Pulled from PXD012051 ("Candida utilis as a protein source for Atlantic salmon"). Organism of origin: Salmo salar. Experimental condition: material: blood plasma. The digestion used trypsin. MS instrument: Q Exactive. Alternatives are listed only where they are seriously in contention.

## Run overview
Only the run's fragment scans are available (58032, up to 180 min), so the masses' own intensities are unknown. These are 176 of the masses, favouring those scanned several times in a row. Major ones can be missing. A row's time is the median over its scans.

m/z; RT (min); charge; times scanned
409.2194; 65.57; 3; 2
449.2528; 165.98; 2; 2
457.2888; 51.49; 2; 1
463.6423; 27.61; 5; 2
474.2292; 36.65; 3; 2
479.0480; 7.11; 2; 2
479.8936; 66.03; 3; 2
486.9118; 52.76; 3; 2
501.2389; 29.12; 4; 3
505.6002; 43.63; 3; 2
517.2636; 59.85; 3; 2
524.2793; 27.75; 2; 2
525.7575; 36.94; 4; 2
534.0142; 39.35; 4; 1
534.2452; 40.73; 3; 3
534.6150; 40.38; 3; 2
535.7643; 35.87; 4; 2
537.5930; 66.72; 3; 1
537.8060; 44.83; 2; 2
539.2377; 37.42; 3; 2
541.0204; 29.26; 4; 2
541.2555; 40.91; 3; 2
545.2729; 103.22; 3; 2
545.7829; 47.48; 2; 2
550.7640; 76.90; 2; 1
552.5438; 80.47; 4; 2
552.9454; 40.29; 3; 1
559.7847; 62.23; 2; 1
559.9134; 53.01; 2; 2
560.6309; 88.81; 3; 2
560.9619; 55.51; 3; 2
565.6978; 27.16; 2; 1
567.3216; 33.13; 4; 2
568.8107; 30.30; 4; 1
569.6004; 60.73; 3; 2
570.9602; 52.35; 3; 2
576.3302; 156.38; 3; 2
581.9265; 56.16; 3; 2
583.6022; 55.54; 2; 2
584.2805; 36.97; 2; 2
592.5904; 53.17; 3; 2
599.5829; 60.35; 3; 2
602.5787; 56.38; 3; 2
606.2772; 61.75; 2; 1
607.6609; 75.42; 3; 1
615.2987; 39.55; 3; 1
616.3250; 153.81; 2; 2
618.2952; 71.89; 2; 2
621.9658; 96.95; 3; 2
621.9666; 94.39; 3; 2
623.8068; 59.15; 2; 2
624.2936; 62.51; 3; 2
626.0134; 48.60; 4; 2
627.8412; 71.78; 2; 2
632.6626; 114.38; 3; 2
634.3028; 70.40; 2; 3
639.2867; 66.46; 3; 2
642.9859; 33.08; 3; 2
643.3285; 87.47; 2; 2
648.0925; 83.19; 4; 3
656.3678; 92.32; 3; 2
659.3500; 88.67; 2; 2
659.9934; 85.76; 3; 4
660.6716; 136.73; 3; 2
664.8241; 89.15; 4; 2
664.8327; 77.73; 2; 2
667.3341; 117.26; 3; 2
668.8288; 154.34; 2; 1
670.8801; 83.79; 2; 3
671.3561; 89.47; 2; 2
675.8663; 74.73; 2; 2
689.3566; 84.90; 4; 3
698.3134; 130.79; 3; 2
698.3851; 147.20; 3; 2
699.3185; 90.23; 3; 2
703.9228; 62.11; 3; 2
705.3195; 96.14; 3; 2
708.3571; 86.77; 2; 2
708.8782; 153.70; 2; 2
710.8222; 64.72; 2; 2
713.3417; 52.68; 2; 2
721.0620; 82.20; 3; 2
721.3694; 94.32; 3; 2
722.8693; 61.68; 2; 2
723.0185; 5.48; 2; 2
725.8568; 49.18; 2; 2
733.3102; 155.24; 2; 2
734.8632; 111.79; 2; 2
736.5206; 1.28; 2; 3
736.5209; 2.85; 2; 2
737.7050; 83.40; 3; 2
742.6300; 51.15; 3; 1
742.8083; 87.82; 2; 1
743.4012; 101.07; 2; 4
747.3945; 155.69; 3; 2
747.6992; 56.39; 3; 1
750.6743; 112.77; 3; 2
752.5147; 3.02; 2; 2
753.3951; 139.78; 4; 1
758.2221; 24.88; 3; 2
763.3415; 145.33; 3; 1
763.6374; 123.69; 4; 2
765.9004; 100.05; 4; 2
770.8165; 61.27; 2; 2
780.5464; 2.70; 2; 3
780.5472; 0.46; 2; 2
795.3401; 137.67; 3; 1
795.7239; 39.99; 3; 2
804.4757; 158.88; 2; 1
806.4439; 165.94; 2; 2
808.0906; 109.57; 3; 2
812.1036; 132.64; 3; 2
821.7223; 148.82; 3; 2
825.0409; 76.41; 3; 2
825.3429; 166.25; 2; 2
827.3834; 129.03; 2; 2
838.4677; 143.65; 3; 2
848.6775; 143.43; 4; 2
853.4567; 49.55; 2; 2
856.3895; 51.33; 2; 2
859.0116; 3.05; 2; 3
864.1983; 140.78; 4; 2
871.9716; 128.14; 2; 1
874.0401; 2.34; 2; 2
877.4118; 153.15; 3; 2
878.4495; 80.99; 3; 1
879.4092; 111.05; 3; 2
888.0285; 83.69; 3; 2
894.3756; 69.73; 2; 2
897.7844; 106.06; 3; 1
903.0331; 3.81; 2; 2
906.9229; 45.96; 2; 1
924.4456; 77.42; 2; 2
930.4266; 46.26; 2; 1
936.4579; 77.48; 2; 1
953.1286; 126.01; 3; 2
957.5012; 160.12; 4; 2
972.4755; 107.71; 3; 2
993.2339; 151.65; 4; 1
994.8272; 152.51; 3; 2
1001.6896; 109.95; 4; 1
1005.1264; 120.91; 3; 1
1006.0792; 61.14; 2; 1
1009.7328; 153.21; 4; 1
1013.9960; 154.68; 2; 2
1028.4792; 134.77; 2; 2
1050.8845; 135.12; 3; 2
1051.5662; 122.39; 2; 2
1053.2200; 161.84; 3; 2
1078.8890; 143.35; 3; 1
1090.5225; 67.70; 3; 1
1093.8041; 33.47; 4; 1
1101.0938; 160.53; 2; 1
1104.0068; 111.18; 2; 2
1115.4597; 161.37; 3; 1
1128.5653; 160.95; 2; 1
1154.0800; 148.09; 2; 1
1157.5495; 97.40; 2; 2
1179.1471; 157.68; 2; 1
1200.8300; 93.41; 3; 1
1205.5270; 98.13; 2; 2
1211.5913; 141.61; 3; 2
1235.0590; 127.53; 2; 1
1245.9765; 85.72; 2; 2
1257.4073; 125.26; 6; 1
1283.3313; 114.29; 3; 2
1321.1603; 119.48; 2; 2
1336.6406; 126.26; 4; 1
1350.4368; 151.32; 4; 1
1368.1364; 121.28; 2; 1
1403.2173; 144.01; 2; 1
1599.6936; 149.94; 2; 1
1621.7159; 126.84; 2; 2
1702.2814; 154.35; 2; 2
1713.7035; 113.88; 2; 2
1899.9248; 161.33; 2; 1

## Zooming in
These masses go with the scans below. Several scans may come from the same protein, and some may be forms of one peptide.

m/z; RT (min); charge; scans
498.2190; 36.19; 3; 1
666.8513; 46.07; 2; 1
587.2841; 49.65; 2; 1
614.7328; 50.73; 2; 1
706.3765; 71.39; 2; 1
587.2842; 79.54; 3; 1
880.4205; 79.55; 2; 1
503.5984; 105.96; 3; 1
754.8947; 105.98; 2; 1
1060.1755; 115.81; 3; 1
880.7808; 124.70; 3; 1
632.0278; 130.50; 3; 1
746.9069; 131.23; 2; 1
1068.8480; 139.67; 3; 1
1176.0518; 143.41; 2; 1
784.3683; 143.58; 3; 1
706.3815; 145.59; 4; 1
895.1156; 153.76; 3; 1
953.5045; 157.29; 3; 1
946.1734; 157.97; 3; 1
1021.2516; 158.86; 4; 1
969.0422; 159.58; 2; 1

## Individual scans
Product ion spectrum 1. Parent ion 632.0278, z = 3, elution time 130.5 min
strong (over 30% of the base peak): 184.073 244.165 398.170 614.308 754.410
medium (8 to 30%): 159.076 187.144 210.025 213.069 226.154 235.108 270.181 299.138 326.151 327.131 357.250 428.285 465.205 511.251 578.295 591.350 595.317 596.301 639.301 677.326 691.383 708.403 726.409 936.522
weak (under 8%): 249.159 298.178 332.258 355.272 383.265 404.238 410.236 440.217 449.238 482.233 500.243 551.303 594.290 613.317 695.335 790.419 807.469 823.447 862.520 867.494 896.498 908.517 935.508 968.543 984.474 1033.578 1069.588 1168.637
First choice: GTGQGVLLVTTLYYAIPK (99%)
Peaks accounted for: 159.076 (b2), 226.154 (y2-H2O), 235.108 (internal YA), 244.165 (y2), 270.181 (internal GVL), 327.131 (b4-NH3), 357.250 (y3), 383.265 (internal GVLL), 398.170 (internal YYA), 428.285 (y4), 440.217 (internal LYY), 482.233 (b6-H2O), 500.243 (b6), 511.251 (internal LYYA), 591.350 (y5), 595.317 (b7-H2O), 596.301 (b7-NH3), 708.403 (b8-H2O), 726.409 (b8), 754.410 (y6), 807.469 (b9-H2O), 867.494 (y7), 908.517 (b10-H2O), 968.543 (y8), 1069.588 (y9)

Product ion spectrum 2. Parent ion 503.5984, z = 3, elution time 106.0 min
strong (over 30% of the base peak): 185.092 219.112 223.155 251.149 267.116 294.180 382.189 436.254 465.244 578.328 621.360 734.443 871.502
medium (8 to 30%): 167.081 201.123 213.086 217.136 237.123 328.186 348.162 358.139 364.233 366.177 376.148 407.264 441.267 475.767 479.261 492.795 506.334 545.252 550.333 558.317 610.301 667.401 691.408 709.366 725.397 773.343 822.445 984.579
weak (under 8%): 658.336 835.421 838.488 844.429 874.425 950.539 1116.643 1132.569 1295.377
First choice: ETYMLHIDVLFK (99%)
Peaks accounted for: 213.086 (b2-H2O), 294.180 (y2), 328.186 (internal IDV), 364.233 (internal LHI), 366.177 (internal HID), 376.148 (b3-H2O), 382.189 (internal MLH), 407.264 (y3), 436.254 (y7²⁺), 441.267 (internal IDVL), 465.244 (internal HIDV), 479.261 (internal LHID), 492.795 (y8²⁺), 506.334 (y4), 545.252 (internal YMLH), 558.317 (y9²⁺), 621.360 (y5), 734.443 (y6), 871.502 (y7), 984.579 (y8)

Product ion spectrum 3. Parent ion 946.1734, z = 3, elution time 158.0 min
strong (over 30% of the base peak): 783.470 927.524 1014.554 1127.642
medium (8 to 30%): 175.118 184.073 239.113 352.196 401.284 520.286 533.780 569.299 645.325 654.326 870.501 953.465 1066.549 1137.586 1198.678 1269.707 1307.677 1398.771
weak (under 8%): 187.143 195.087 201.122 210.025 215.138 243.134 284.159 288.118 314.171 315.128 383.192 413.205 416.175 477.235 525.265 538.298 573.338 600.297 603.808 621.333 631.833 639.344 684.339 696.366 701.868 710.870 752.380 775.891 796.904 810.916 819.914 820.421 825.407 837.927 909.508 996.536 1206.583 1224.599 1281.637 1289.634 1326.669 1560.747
First choice: THISVTGEQLASTIEAAISGSPLGDLLR (99%)
Peaks accounted for: 175.118 (y1), 187.143 (internal TI-CO), 201.122 (internal IS), 215.138 (internal TI), 239.113 (b2), 243.134 (internal IE), 288.118 (internal TGE), 314.171 (internal IEA), 315.128 (internal GEQ), 352.196 (b3), 383.192 (internal PLGD), 401.284 (y3), 413.205 (b8²⁺), 416.175 (internal TGEQ), 477.235 (b9²⁺), 520.286 (b5-H2O), 525.265 (b10-NH3²⁺), 533.780 (b10²⁺), 538.298 (b5), 569.299 (b11²⁺), 573.338 (y5), 603.808 (b12-H2O²⁺), 621.333 (b6-H2O), 639.344 (b6), 654.326 (b13-H2O²⁺), 696.366 (b7), 710.870 (b14-H2O²⁺), 775.891 (b15-NH3²⁺), 783.470 (y7), 810.916 (b16-H2O²⁺), 819.914 (b16²⁺), 825.407 (b8), 870.501 (y8), 909.508 (y9-H2O), 927.524 (y9), 953.465 (b9), 996.536 (y10-H2O), 1014.554 (y10), 1066.549 (b10), 1127.642 (y11), 1137.586 (b11), 1198.678 (y12), 1224.599 (b12), 1269.707 (y13), 1398.771 (y14)

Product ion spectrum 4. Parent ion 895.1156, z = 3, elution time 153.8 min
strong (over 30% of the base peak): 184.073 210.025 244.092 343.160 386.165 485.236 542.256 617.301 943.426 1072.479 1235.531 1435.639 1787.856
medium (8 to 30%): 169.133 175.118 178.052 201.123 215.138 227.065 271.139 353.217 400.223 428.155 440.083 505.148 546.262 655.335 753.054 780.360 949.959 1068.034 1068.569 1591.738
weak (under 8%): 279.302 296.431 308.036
First choice: [+43.0058]-VQDVGLLQPVGVTVYEYYAQENR (90%)
Peaks accounted for: 175.118 (y1), 201.123 (internal VT), 244.092 (internal QD), 271.139 (b2), 343.160 (internal QDV), 353.217 (internal PVGV), 386.165 (b3), 485.236 (b4), 542.256 (b5), 546.262 (y4), 617.301 (y5), 655.335 (b6), 780.360 (y6), 943.426 (y7), 949.959 (y16-NH3²⁺), 1072.479 (y8), 1235.531 (y9), 1435.639 (y11), 1591.738 (y13), 1787.856 (y15)

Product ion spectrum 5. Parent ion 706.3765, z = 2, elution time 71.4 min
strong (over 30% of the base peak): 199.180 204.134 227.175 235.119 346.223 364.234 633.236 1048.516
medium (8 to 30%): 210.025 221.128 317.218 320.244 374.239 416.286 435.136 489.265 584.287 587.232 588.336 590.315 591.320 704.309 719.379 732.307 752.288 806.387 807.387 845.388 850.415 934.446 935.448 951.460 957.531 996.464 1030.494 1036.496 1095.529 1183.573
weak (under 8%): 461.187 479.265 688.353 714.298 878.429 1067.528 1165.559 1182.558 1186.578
First choice: LLHPTMMGDVLGK (99%)
Peaks accounted for: 199.180 (a2), 204.134 (y2), 227.175 (b2), 235.119 (internal HP), 317.218 (y3), 346.223 (b3-H2O), 364.234 (b3), 416.286 (y4), 435.136 (internal MMGD), 461.187 (internal PTMM), 584.287 (y11-H2O²⁺), 588.336 (y6), 633.236 (internal PTMMGD), 719.379 (y7), 850.415 (y8), 951.460 (y9), 996.464 (b9), 1048.516 (y10), 1095.529 (b10)

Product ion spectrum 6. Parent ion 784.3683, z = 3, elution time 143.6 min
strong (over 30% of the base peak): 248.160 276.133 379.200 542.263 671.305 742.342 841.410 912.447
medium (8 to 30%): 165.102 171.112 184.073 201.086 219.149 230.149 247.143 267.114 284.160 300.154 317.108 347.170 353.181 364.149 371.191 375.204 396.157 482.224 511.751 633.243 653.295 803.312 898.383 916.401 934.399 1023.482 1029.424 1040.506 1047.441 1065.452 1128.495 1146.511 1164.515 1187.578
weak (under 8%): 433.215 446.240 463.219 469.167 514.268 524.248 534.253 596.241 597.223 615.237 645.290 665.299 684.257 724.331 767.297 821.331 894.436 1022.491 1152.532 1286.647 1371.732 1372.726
First choice: GGDSSTQSTIMVFQAVAEYMTK (99%)
Peaks accounted for: 171.112 (internal AV), 201.086 (internal AE), 219.149 (internal VF-CO), 230.149 (y2-H2O), 247.143 (internal VF), 248.160 (y2), 276.133 (internal FQ), 300.154 (internal VAE), 317.108 (b4), 347.170 (internal FQA), 364.149 (internal AEY), 371.191 (internal AVAE), 375.204 (internal VFQ), 379.200 (y3), 396.157 (internal YMT), 446.240 (internal VFQA), 463.219 (internal VAEY), 511.751 (y9-H2O²⁺), 524.248 (y4-H2O), 542.263 (y4), 615.237 (b7-H2O), 633.243 (b7), 653.295 (y5-H2O), 671.305 (y5), 724.331 (y6-H2O), 742.342 (y6), 803.312 (b9-H2O), 821.331 (b9), 841.410 (y7), 894.436 (y8-H2O), 912.447 (y8), 916.401 (b10-H2O), 1022.491 (y9-H2O), 1023.482 (y9-NH3), 1040.506 (y9), 1047.441 (b11-H2O), 1065.452 (b11), 1146.511 (b12-H2O), 1164.515 (b12), 1187.578 (y10), 1286.647 (y11)

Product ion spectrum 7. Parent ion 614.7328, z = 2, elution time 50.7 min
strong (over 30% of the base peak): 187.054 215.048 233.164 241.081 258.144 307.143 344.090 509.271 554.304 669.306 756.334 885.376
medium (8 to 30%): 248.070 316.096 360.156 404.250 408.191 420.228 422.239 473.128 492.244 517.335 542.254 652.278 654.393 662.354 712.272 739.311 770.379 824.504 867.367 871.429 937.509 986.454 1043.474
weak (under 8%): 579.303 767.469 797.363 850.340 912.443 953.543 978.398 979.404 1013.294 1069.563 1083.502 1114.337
First choice: C[+39.9949]AEESC[+57.0215]SFQK (75%)
Peaks accounted for: 187.054 (a2), 215.048 (b2), 248.070 (internal SC[+57.0215]), 258.144 (y2-NH3), 316.096 (a3), 344.090 (b3), 422.239 (y3), 473.128 (b4), 492.244 (y4-NH3), 509.271 (y4), 652.278 (y5-NH3), 669.306 (y5), 739.311 (y6-NH3), 756.334 (y6), 867.367 (y7-H2O), 885.376 (y7)

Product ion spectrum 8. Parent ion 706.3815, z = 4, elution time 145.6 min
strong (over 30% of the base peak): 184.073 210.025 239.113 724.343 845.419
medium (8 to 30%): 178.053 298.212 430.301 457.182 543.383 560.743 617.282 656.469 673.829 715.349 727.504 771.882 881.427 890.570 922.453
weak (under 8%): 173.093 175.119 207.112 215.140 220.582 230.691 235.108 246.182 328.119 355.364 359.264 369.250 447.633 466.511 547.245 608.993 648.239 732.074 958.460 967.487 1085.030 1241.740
First choice: THW[+31.9898]PVSENHLLTLEATAYALLALVK (90%)
Peaks accounted for: 173.093 (internal AT), 207.112 (internal AY-CO), 215.140 (internal LT), 235.108 (internal AY), 239.113 (b2), 246.182 (y2), 298.212 (internal ALL), 359.264 (y3), 369.250 (internal ALLA), 430.301 (y4), 457.182 (b3), 543.383 (y5), 560.743 (b9²⁺), 617.282 (b10²⁺), 656.469 (y6), 673.829 (b11²⁺), 715.349 (b12-H2O²⁺), 724.343 (b12²⁺), 727.504 (y7), 771.882 (b13-H2O²⁺), 845.419 (b14²⁺), 890.570 (y8), 922.453 (b16-H2O²⁺), 958.460 (b17-NH3²⁺)

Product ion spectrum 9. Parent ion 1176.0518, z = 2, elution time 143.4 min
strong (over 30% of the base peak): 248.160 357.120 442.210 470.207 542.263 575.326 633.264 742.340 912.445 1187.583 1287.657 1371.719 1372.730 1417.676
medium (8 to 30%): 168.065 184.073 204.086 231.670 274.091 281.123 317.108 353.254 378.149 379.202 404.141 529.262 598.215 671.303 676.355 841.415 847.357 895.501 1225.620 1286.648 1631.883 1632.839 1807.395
Same neutral mass as scan 6, in a different charge state and at about the same time. The peaks in common include scan 6's y3, y4, y5, y6, y7, y8, y10 and y11.
First choice: GGDSSTQSTIMVFQAVAEYMTK (99%)
Peaks accounted for: 248.160 (y2), 317.108 (b4), 379.202 (y3), 404.141 (b5), 542.263 (y4), 671.303 (y5), 742.340 (y6), 841.415 (y7), 912.445 (y8), 1187.583 (y10), 1286.648 (y11), 1417.676 (y12)

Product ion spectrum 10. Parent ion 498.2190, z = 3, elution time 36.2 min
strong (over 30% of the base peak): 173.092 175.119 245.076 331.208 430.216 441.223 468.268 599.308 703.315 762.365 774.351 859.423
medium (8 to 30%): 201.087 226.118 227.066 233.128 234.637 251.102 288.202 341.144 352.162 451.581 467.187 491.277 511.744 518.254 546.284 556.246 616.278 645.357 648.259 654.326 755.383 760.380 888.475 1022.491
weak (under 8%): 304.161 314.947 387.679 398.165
First choice: KN[-17.0265]DGSYAAFDHER (65%)
Peaks accounted for: 175.119 (y1), 226.118 (b2), 304.161 (y2), 341.144 (b3), 352.162 (y5²⁺), 387.679 (y6²⁺), 398.165 (b4), 441.223 (y3), 467.187 (b5-H2O), 556.246 (y4), 648.259 (b6), 703.315 (y5), 774.351 (y6)

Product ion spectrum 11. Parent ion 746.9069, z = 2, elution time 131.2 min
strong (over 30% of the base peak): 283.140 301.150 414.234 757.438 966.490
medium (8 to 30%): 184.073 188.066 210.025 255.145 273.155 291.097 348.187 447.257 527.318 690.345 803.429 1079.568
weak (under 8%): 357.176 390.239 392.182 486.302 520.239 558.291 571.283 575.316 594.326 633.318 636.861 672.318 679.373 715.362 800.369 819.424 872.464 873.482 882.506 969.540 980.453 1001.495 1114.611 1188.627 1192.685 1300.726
First choice: [+43.0058]-GSLIIYLDQVSNK (90%)
Peaks accounted for: 188.066 (b2), 273.155 (a3), 283.140 (b3-H2O), 301.150 (b3), 348.187 (y3), 357.176 (internal LDQ), 390.239 (internal IIY), 392.182 (internal YLD), 414.234 (b4), 447.257 (y4), 520.239 (internal YLDQ), 527.318 (b5), 558.291 (y5-NH3), 575.316 (y5), 690.345 (y6), 803.429 (y7), 966.490 (y8), 1079.568 (y9)

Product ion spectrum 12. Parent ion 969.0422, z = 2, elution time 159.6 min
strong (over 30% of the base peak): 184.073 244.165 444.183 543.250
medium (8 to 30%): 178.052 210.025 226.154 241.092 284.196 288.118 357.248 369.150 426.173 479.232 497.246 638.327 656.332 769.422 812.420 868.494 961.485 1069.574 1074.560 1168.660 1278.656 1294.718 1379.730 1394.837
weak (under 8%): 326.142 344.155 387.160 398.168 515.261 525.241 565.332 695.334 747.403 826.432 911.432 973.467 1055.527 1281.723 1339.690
First choice: [+43.0058]-GTGQGVLLVTTLYYAIPK (35%)
Peaks accounted for: 184.073 (b2-H2O), 226.154 (y2-H2O), 241.092 (b3-H2O), 244.165 (y2), 344.155 (internal TGQG), 357.248 (y3), 369.150 (b4-H2O), 387.160 (b4), 398.168 (internal YYA), 426.173 (b5-H2O), 444.183 (b5), 525.241 (b6-H2O), 543.250 (b6), 638.327 (b7-H2O), 656.332 (b7), 769.422 (b8), 868.494 (b9), 1069.574 (y9), 1168.660 (y10), 1281.723 (y11), 1394.837 (y12)

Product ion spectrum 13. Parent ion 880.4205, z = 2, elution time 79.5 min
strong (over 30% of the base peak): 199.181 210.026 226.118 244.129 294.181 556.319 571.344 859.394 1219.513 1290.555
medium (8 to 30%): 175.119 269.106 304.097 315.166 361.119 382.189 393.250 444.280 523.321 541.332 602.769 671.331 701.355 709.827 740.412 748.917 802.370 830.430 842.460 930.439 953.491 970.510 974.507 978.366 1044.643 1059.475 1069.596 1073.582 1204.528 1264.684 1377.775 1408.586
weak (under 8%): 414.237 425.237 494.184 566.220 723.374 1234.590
First choice: LLDKAC[+57.0215]EAGMDYVFK (99%)
Peaks accounted for: 199.181 (a2), 244.129 (internal DK), 294.181 (y2), 304.097 (internal GMD), 315.166 (internal DKA), 361.119 (internal AC[+57.0215]E), 393.250 (y3), 523.321 (b5-H2O), 541.332 (b5), 556.319 (y4), 602.769 (b11²⁺), 671.331 (y5), 701.355 (b6), 709.827 (y12²⁺), 802.370 (y6), 859.394 (y7), 930.439 (y8), 1059.475 (y9), 1204.528 (b11), 1219.513 (y10), 1290.555 (y11)

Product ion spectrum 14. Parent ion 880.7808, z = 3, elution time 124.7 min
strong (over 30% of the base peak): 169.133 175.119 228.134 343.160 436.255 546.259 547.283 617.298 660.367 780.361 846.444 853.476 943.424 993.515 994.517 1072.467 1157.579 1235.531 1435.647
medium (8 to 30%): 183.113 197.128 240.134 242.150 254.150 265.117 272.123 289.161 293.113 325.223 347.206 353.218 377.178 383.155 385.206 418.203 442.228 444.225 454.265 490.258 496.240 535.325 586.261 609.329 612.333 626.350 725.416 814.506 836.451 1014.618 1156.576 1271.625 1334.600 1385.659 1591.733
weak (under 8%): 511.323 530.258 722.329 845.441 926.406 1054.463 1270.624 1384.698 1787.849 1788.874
Against scan 4, this peptide measures about 43.00 Da lighter. The peaks in common include scan 4's y5, y6, y7, y8, y9, y11, y13 and y15. Shifted by that mass: scan 4's b2 to 228.134, b3 to 343.160, b4 to 442.228, b6 to 612.333.
First choice: VQDVGLLQPVGVTVYEYYAQENR (99%)
Peaks accounted for: 169.133 (internal PV-CO), 175.119 (y1), 197.128 (internal PV), 228.134 (b2), 242.150 (internal LQ), 254.150 (internal PVG), 265.117 (internal YE-CO), 272.123 (internal DVG), 289.161 (y2), 293.113 (internal YE), 343.160 (b3), 353.218 (internal PVGV), 385.206 (internal DVGL), 418.203 (y3), 442.228 (b4), 454.265 (internal PVGVT), 546.259 (y4), 612.333 (b6), 617.298 (y5), 725.416 (b7), 780.361 (y6), 836.451 (b8-NH3), 853.476 (b8), 926.406 (y7-NH3), 943.424 (y7), 1054.463 (y8-H2O), 1072.467 (y8), 1235.531 (y9), 1334.600 (y10), 1435.647 (y11), 1591.733 (y13), 1787.849 (y15)
Further peaks fit a co-eluting peptide: IGGFNNYFWIGLSDR, charge 2, m/z 879.93; its peaks: 377.178 (y3), 490.258 (y4), 547.283 (y5), 660.367 (y6), 846.444 (y7), 993.515 (y8), 1156.576 (y9), 1270.624 (y10)

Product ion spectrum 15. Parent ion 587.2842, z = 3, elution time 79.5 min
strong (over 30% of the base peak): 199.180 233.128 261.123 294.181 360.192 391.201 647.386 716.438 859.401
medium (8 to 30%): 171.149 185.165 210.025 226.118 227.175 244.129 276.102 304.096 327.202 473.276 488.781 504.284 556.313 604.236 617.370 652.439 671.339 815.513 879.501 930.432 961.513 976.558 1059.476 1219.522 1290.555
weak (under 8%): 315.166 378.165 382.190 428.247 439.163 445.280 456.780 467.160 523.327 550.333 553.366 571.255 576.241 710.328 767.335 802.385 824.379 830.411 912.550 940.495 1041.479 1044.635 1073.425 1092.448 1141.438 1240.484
Same neutral mass as scan 13, in a different charge state and at about the same time. Shared peaks include that scan's y4, y5, y6, y7, y8, y9, y10 and y11.
First choice: LLDKAC[+57.0215]EAGMDYVFK (99%)
Peaks accounted for: 199.180 (a2), 227.175 (b2), 294.181 (y2), 304.096 (internal GMD), 315.166 (internal DKA), 378.165 (internal DYV), 428.247 (internal LDKA), 467.160 (internal GMDY), 523.327 (b5-H2O), 556.313 (y4), 671.339 (y5), 767.335 (y13²⁺), 802.385 (y6), 830.411 (b7), 859.401 (y7), 930.432 (y8), 1041.479 (y9-H2O), 1059.476 (y9), 1219.522 (y10), 1290.555 (y11)
Further peaks fit a co-eluting peptide: VVPYVIIPM[+15.9949]K, charge 2, m/z 587.85; its peaks: 391.201 (y3), 504.284 (y4), 617.370 (y5), 716.438 (y6), 879.501 (y7), 976.558 (y8)

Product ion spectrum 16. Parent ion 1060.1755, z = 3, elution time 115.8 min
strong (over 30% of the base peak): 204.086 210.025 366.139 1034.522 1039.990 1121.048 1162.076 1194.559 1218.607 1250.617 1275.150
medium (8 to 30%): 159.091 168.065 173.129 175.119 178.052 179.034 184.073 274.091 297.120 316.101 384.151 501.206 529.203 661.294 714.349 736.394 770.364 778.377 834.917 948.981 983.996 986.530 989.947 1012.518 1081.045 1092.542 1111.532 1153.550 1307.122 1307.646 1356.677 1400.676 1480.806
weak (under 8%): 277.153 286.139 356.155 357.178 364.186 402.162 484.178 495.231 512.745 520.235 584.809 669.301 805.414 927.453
First choice: EGQSYLLM[+15.9949]GDTAN[+0.9840]LIQSGDRFEYVLGER (40%)
Peaks accounted for: 175.119 (y1), 297.120 (b3-H2O), 364.186 (internal SYL), 384.151 (b4-H2O), 402.162 (b4), 584.809 (y9²⁺), 714.349 (y12²⁺), 736.394 (y6), 778.377 (y13²⁺), 834.917 (y14²⁺), 948.981 (y16²⁺), 1012.518 (y8), 1092.542 (y19²⁺), 1121.048 (y20²⁺), 1194.559 (y21²⁺), 1307.646 (y23²⁺), 1400.676 (b25-H2O²⁺)

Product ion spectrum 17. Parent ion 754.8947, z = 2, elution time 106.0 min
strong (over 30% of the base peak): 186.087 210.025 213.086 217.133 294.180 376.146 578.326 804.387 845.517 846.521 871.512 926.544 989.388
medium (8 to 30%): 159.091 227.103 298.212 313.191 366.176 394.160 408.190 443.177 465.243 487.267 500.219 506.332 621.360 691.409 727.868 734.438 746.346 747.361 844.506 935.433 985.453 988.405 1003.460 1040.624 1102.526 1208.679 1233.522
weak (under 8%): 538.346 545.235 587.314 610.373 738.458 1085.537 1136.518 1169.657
The same neutral mass as scan 2, in a different charge state and at about the same time. Shared peaks include that scan's y2, y4, y5, y6 and y7.
First choice: ETYMLHIDVLFK (99%)
Peaks accounted for: 213.086 (b2-H2O), 294.180 (y2), 366.176 (internal HID), 376.146 (b3-H2O), 394.160 (b3), 465.243 (internal HIDV), 506.332 (y4), 621.360 (y5), 734.438 (y6), 871.512 (y7), 985.453 (b8-H2O), 1003.460 (b8), 1102.526 (b9)

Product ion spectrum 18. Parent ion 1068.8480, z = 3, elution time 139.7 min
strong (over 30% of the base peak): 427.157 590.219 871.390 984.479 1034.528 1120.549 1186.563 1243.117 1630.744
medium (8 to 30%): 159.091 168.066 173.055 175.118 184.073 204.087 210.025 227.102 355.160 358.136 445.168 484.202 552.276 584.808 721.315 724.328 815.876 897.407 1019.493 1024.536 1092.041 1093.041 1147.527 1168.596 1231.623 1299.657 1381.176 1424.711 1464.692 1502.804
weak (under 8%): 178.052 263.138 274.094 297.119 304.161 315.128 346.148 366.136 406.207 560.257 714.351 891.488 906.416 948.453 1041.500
First choice: [+43.0058]-EGQSYLLMGDTANLIQSGDRFEYVLGER (40%)
Peaks accounted for: 173.055 (b1), 175.118 (y1), 304.161 (y2), 358.136 (b3), 427.157 (b4-H2O), 445.168 (b4), 584.808 (y9²⁺), 590.219 (b5-H2O), 714.351 (y12²⁺), 721.315 (b6), 1034.528 (y18²⁺), 1092.041 (y19²⁺), 1120.549 (y20²⁺)

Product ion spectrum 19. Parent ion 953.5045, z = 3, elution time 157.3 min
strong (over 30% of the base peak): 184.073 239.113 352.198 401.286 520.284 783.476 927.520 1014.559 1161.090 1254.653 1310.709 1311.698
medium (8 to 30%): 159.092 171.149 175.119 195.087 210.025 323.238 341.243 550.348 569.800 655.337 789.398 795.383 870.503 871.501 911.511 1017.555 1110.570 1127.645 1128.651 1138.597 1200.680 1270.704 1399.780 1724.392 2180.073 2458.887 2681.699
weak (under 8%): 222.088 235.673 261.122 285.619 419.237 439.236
Relative to scan 3, this peptide measures about 21.99 Da heavier. The peaks in common include scan 3's b3, y1, y3, y7, y8, y9, y10 and y11.
First choice: THISVTGEQLASTIEAAISGSPLGDLLR and a sodium ion in place of a proton (+21.982 Da), position not fixed by the fragments (90%)
Peaks accounted for: 175.119 (y1), 239.113 (b2), 352.198 (b3), 401.286 (y3), 439.236 (b4), 520.284 (b5-H2O), 783.476 (y7), 795.383 (b15²⁺), 870.503 (y8), 871.501 (y8 isotope), 927.520 (y9), 1014.559 (y10), 1017.555 (y20²⁺), 1110.570 (y22²⁺), 1127.645 (y11), 1161.090 (y23²⁺), 1310.709 (y26²⁺)

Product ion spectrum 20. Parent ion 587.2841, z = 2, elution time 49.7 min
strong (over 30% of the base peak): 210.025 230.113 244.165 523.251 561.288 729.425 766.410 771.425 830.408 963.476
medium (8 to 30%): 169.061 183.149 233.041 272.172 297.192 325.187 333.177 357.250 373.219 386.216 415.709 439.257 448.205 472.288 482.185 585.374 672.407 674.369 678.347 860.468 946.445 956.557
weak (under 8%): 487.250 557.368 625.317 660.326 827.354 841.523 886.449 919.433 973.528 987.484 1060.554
First choice: EGTDPLLDGEK (99%)
Peaks accounted for: 169.061 (b2-H2O), 333.177 (y3), 386.216 (y7²⁺), 439.257 (internal DPLL), 448.205 (y4), 482.185 (b5-H2O), 561.288 (y5), 625.317 (internal PLLDGE), 674.369 (y6), 771.425 (y7), 886.449 (y8)

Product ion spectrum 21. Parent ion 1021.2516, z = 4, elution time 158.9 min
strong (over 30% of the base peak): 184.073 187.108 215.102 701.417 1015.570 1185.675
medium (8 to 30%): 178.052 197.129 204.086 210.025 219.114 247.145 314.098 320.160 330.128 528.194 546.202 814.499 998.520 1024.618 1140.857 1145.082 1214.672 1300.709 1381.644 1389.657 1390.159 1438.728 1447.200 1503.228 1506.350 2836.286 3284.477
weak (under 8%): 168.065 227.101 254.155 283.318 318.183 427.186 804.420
First choice: DVDDTLTAFVLITMQEAHTIC[+57.0215]ENYDGISNLPESIKK isolated at M+1 (75%) or DVDDTLTAFVLITMQEAHTIC[+57.0215]EN[+0.9840]YDGISNLPESIKK (10%)
The extra dalton could be deamidation or an isotope peak.
Peaks accounted for under the best match: 187.108 (a2), 215.102 (b2), 219.114 (internal AF), 227.101 (internal PE), 247.145 (internal FV), 318.183 (internal AFV), 320.160 (internal TAF), 330.128 (b3), 528.194 (b5-H2O), 546.202 (b5), 701.417 (y6), 814.499 (y7), 1015.570 (y9), 1185.675 (y11), 1300.709 (y12), 1389.657 (y24²⁺), 1390.159 (y24²⁺ isotope)

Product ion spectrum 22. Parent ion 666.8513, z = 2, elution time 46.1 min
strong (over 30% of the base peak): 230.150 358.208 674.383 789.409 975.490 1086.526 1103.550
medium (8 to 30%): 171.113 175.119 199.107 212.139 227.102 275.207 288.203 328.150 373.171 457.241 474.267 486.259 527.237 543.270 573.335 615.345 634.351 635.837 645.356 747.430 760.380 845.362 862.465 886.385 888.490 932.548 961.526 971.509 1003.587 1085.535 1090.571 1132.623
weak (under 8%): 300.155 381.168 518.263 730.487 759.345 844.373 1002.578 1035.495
First choice: TKQWDTVGLER (99%)
Peaks accounted for: 171.113 (internal GL), 175.119 (y1), 212.139 (b2-H2O), 230.150 (b2), 300.155 (internal GLE), 358.208 (b3), 457.241 (y4-NH3), 474.267 (y4), 543.270 (y9-H2O²⁺), 573.335 (y5), 674.383 (y6), 789.409 (y7), 975.490 (y8), 1085.535 (y9-H2O), 1086.526 (y9-NH3), 1103.550 (y9)
Further peaks fit a co-eluting peptide: DKEVDITIGSTR, charge 2, m/z 667.35; its peaks: 373.171 (b3), 634.351 (y6), 747.430 (y7), 862.465 (y8), 961.526 (y9), 971.509 (b9), 1090.571 (y10)

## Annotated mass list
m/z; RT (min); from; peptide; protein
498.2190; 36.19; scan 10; KN[-17.0265]DGSYAAFDHER (uncertain); Complement C3 isoform X1 (A0A1S3L7F1), if the peptide is right
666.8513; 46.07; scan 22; TKQWDTVGLER; Complement C3 isoform X1 (A0A1S3L7F1)
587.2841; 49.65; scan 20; EGTDPLLDGEK; Complement C3 isoform X1 (A0A1S3L7F1)
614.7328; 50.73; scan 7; C[+39.9949]AEESC[+57.0215]SFQK (uncertain); Complement C3 isoform X1 (A0A1S3L7F1), if the peptide is right
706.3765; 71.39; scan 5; LLHPTMMGDVLGK; Complement C3 isoform X1 (A0A1S3L7F1)
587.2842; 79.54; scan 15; LLDKAC[+57.0215]EAGMDYVFK; Complement C3 isoform X1 (A0A1S3L7F1)
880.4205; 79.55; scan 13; LLDKAC[+57.0215]EAGMDYVFK; Complement C3 isoform X1 (A0A1S3L7F1)
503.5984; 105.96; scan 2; ETYMLHIDVLFK; Complement C3 isoform X1 (A0A1S3L7F1)
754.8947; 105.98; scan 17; ETYMLHIDVLFK; Complement C3 isoform X1 (A0A1S3L7F1)
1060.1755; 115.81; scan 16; EGQSYLLM[+15.9949]GDTAN[+0.9840]LIQSGDRFEYVLGER (only a guess); Complement C3 isoform X1 (A0A1S3L7F1), if the peptide is right
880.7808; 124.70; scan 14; VQDVGLLQPVGVTVYEYYAQENR; Complement C3 isoform X1 (A0A1S3L7F1)
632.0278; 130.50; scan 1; GTGQGVLLVTTLYYAIPK; Complement C3 isoform X1 (A0A1S3L7F1)
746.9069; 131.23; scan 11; [+43.0058]-GSLIIYLDQVSNK; Complement C3 isoform X1 (A0A1S3L7F1)
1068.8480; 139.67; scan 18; [+43.0058]-EGQSYLLMGDTANLIQSGDRFEYVLGER (only a guess); Complement C3 isoform X1 (A0A1S3L7F1), if the peptide is right
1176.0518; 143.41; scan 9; GGDSSTQSTIMVFQAVAEYMTK; Complement C3 isoform X1 (A0A1S3L7F1)
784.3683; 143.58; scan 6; GGDSSTQSTIMVFQAVAEYMTK; Complement C3 isoform X1 (A0A1S3L7F1)
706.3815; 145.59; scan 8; THW[+31.9898]PVSENHLLTLEATAYALLALVK; Complement C3 isoform X1 (A0A1S3L7F1)
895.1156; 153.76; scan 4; [+43.0058]-VQDVGLLQPVGVTVYEYYAQENR; Complement C3 isoform X1 (A0A1S3L7F1)
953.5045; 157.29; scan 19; THISVTGEQLASTIEAAISGSPLGDLLR with a sodium ion in place of a proton (+21.982 Da) (unlocalised); Complement C3 isoform X1 (A0A1S3L7F1)
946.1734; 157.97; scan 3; THISVTGEQLASTIEAAISGSPLGDLLR; Complement C3 isoform X1 (A0A1S3L7F1)
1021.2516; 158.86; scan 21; DVDDTLTAFVLITMQEAHTIC[+57.0215]ENYDGISNLPESIKK isolated at M+1 (uncertain); Complement C3 isoform X1 (A0A1S3L7F1)
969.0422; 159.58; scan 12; [+43.0058]-GTGQGVLLVTTLYYAIPK (only a guess); Complement C3 isoform X1 (A0A1S3L7F1), if the peptide is right

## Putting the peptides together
- Scans 1, 2, 3, 4, 5, 6, 8, 9, 11, 13, 14, 15, 17, 19, 20, 21 and 22: 12 peptides of Complement C3 isoform X1 (LOC106564830, A0A1S3L7F1). These scans cover residues 968-995, 1021-1031, 1114-1162, 1207-1231, 1253-1274, 1325-1342, 1370-1381, 1430-1442, 1454-1476, 1520-1534 and 1559-1569 of its 1652 residues. Scans 7, 10, 12, 16 and 18 may belong here too.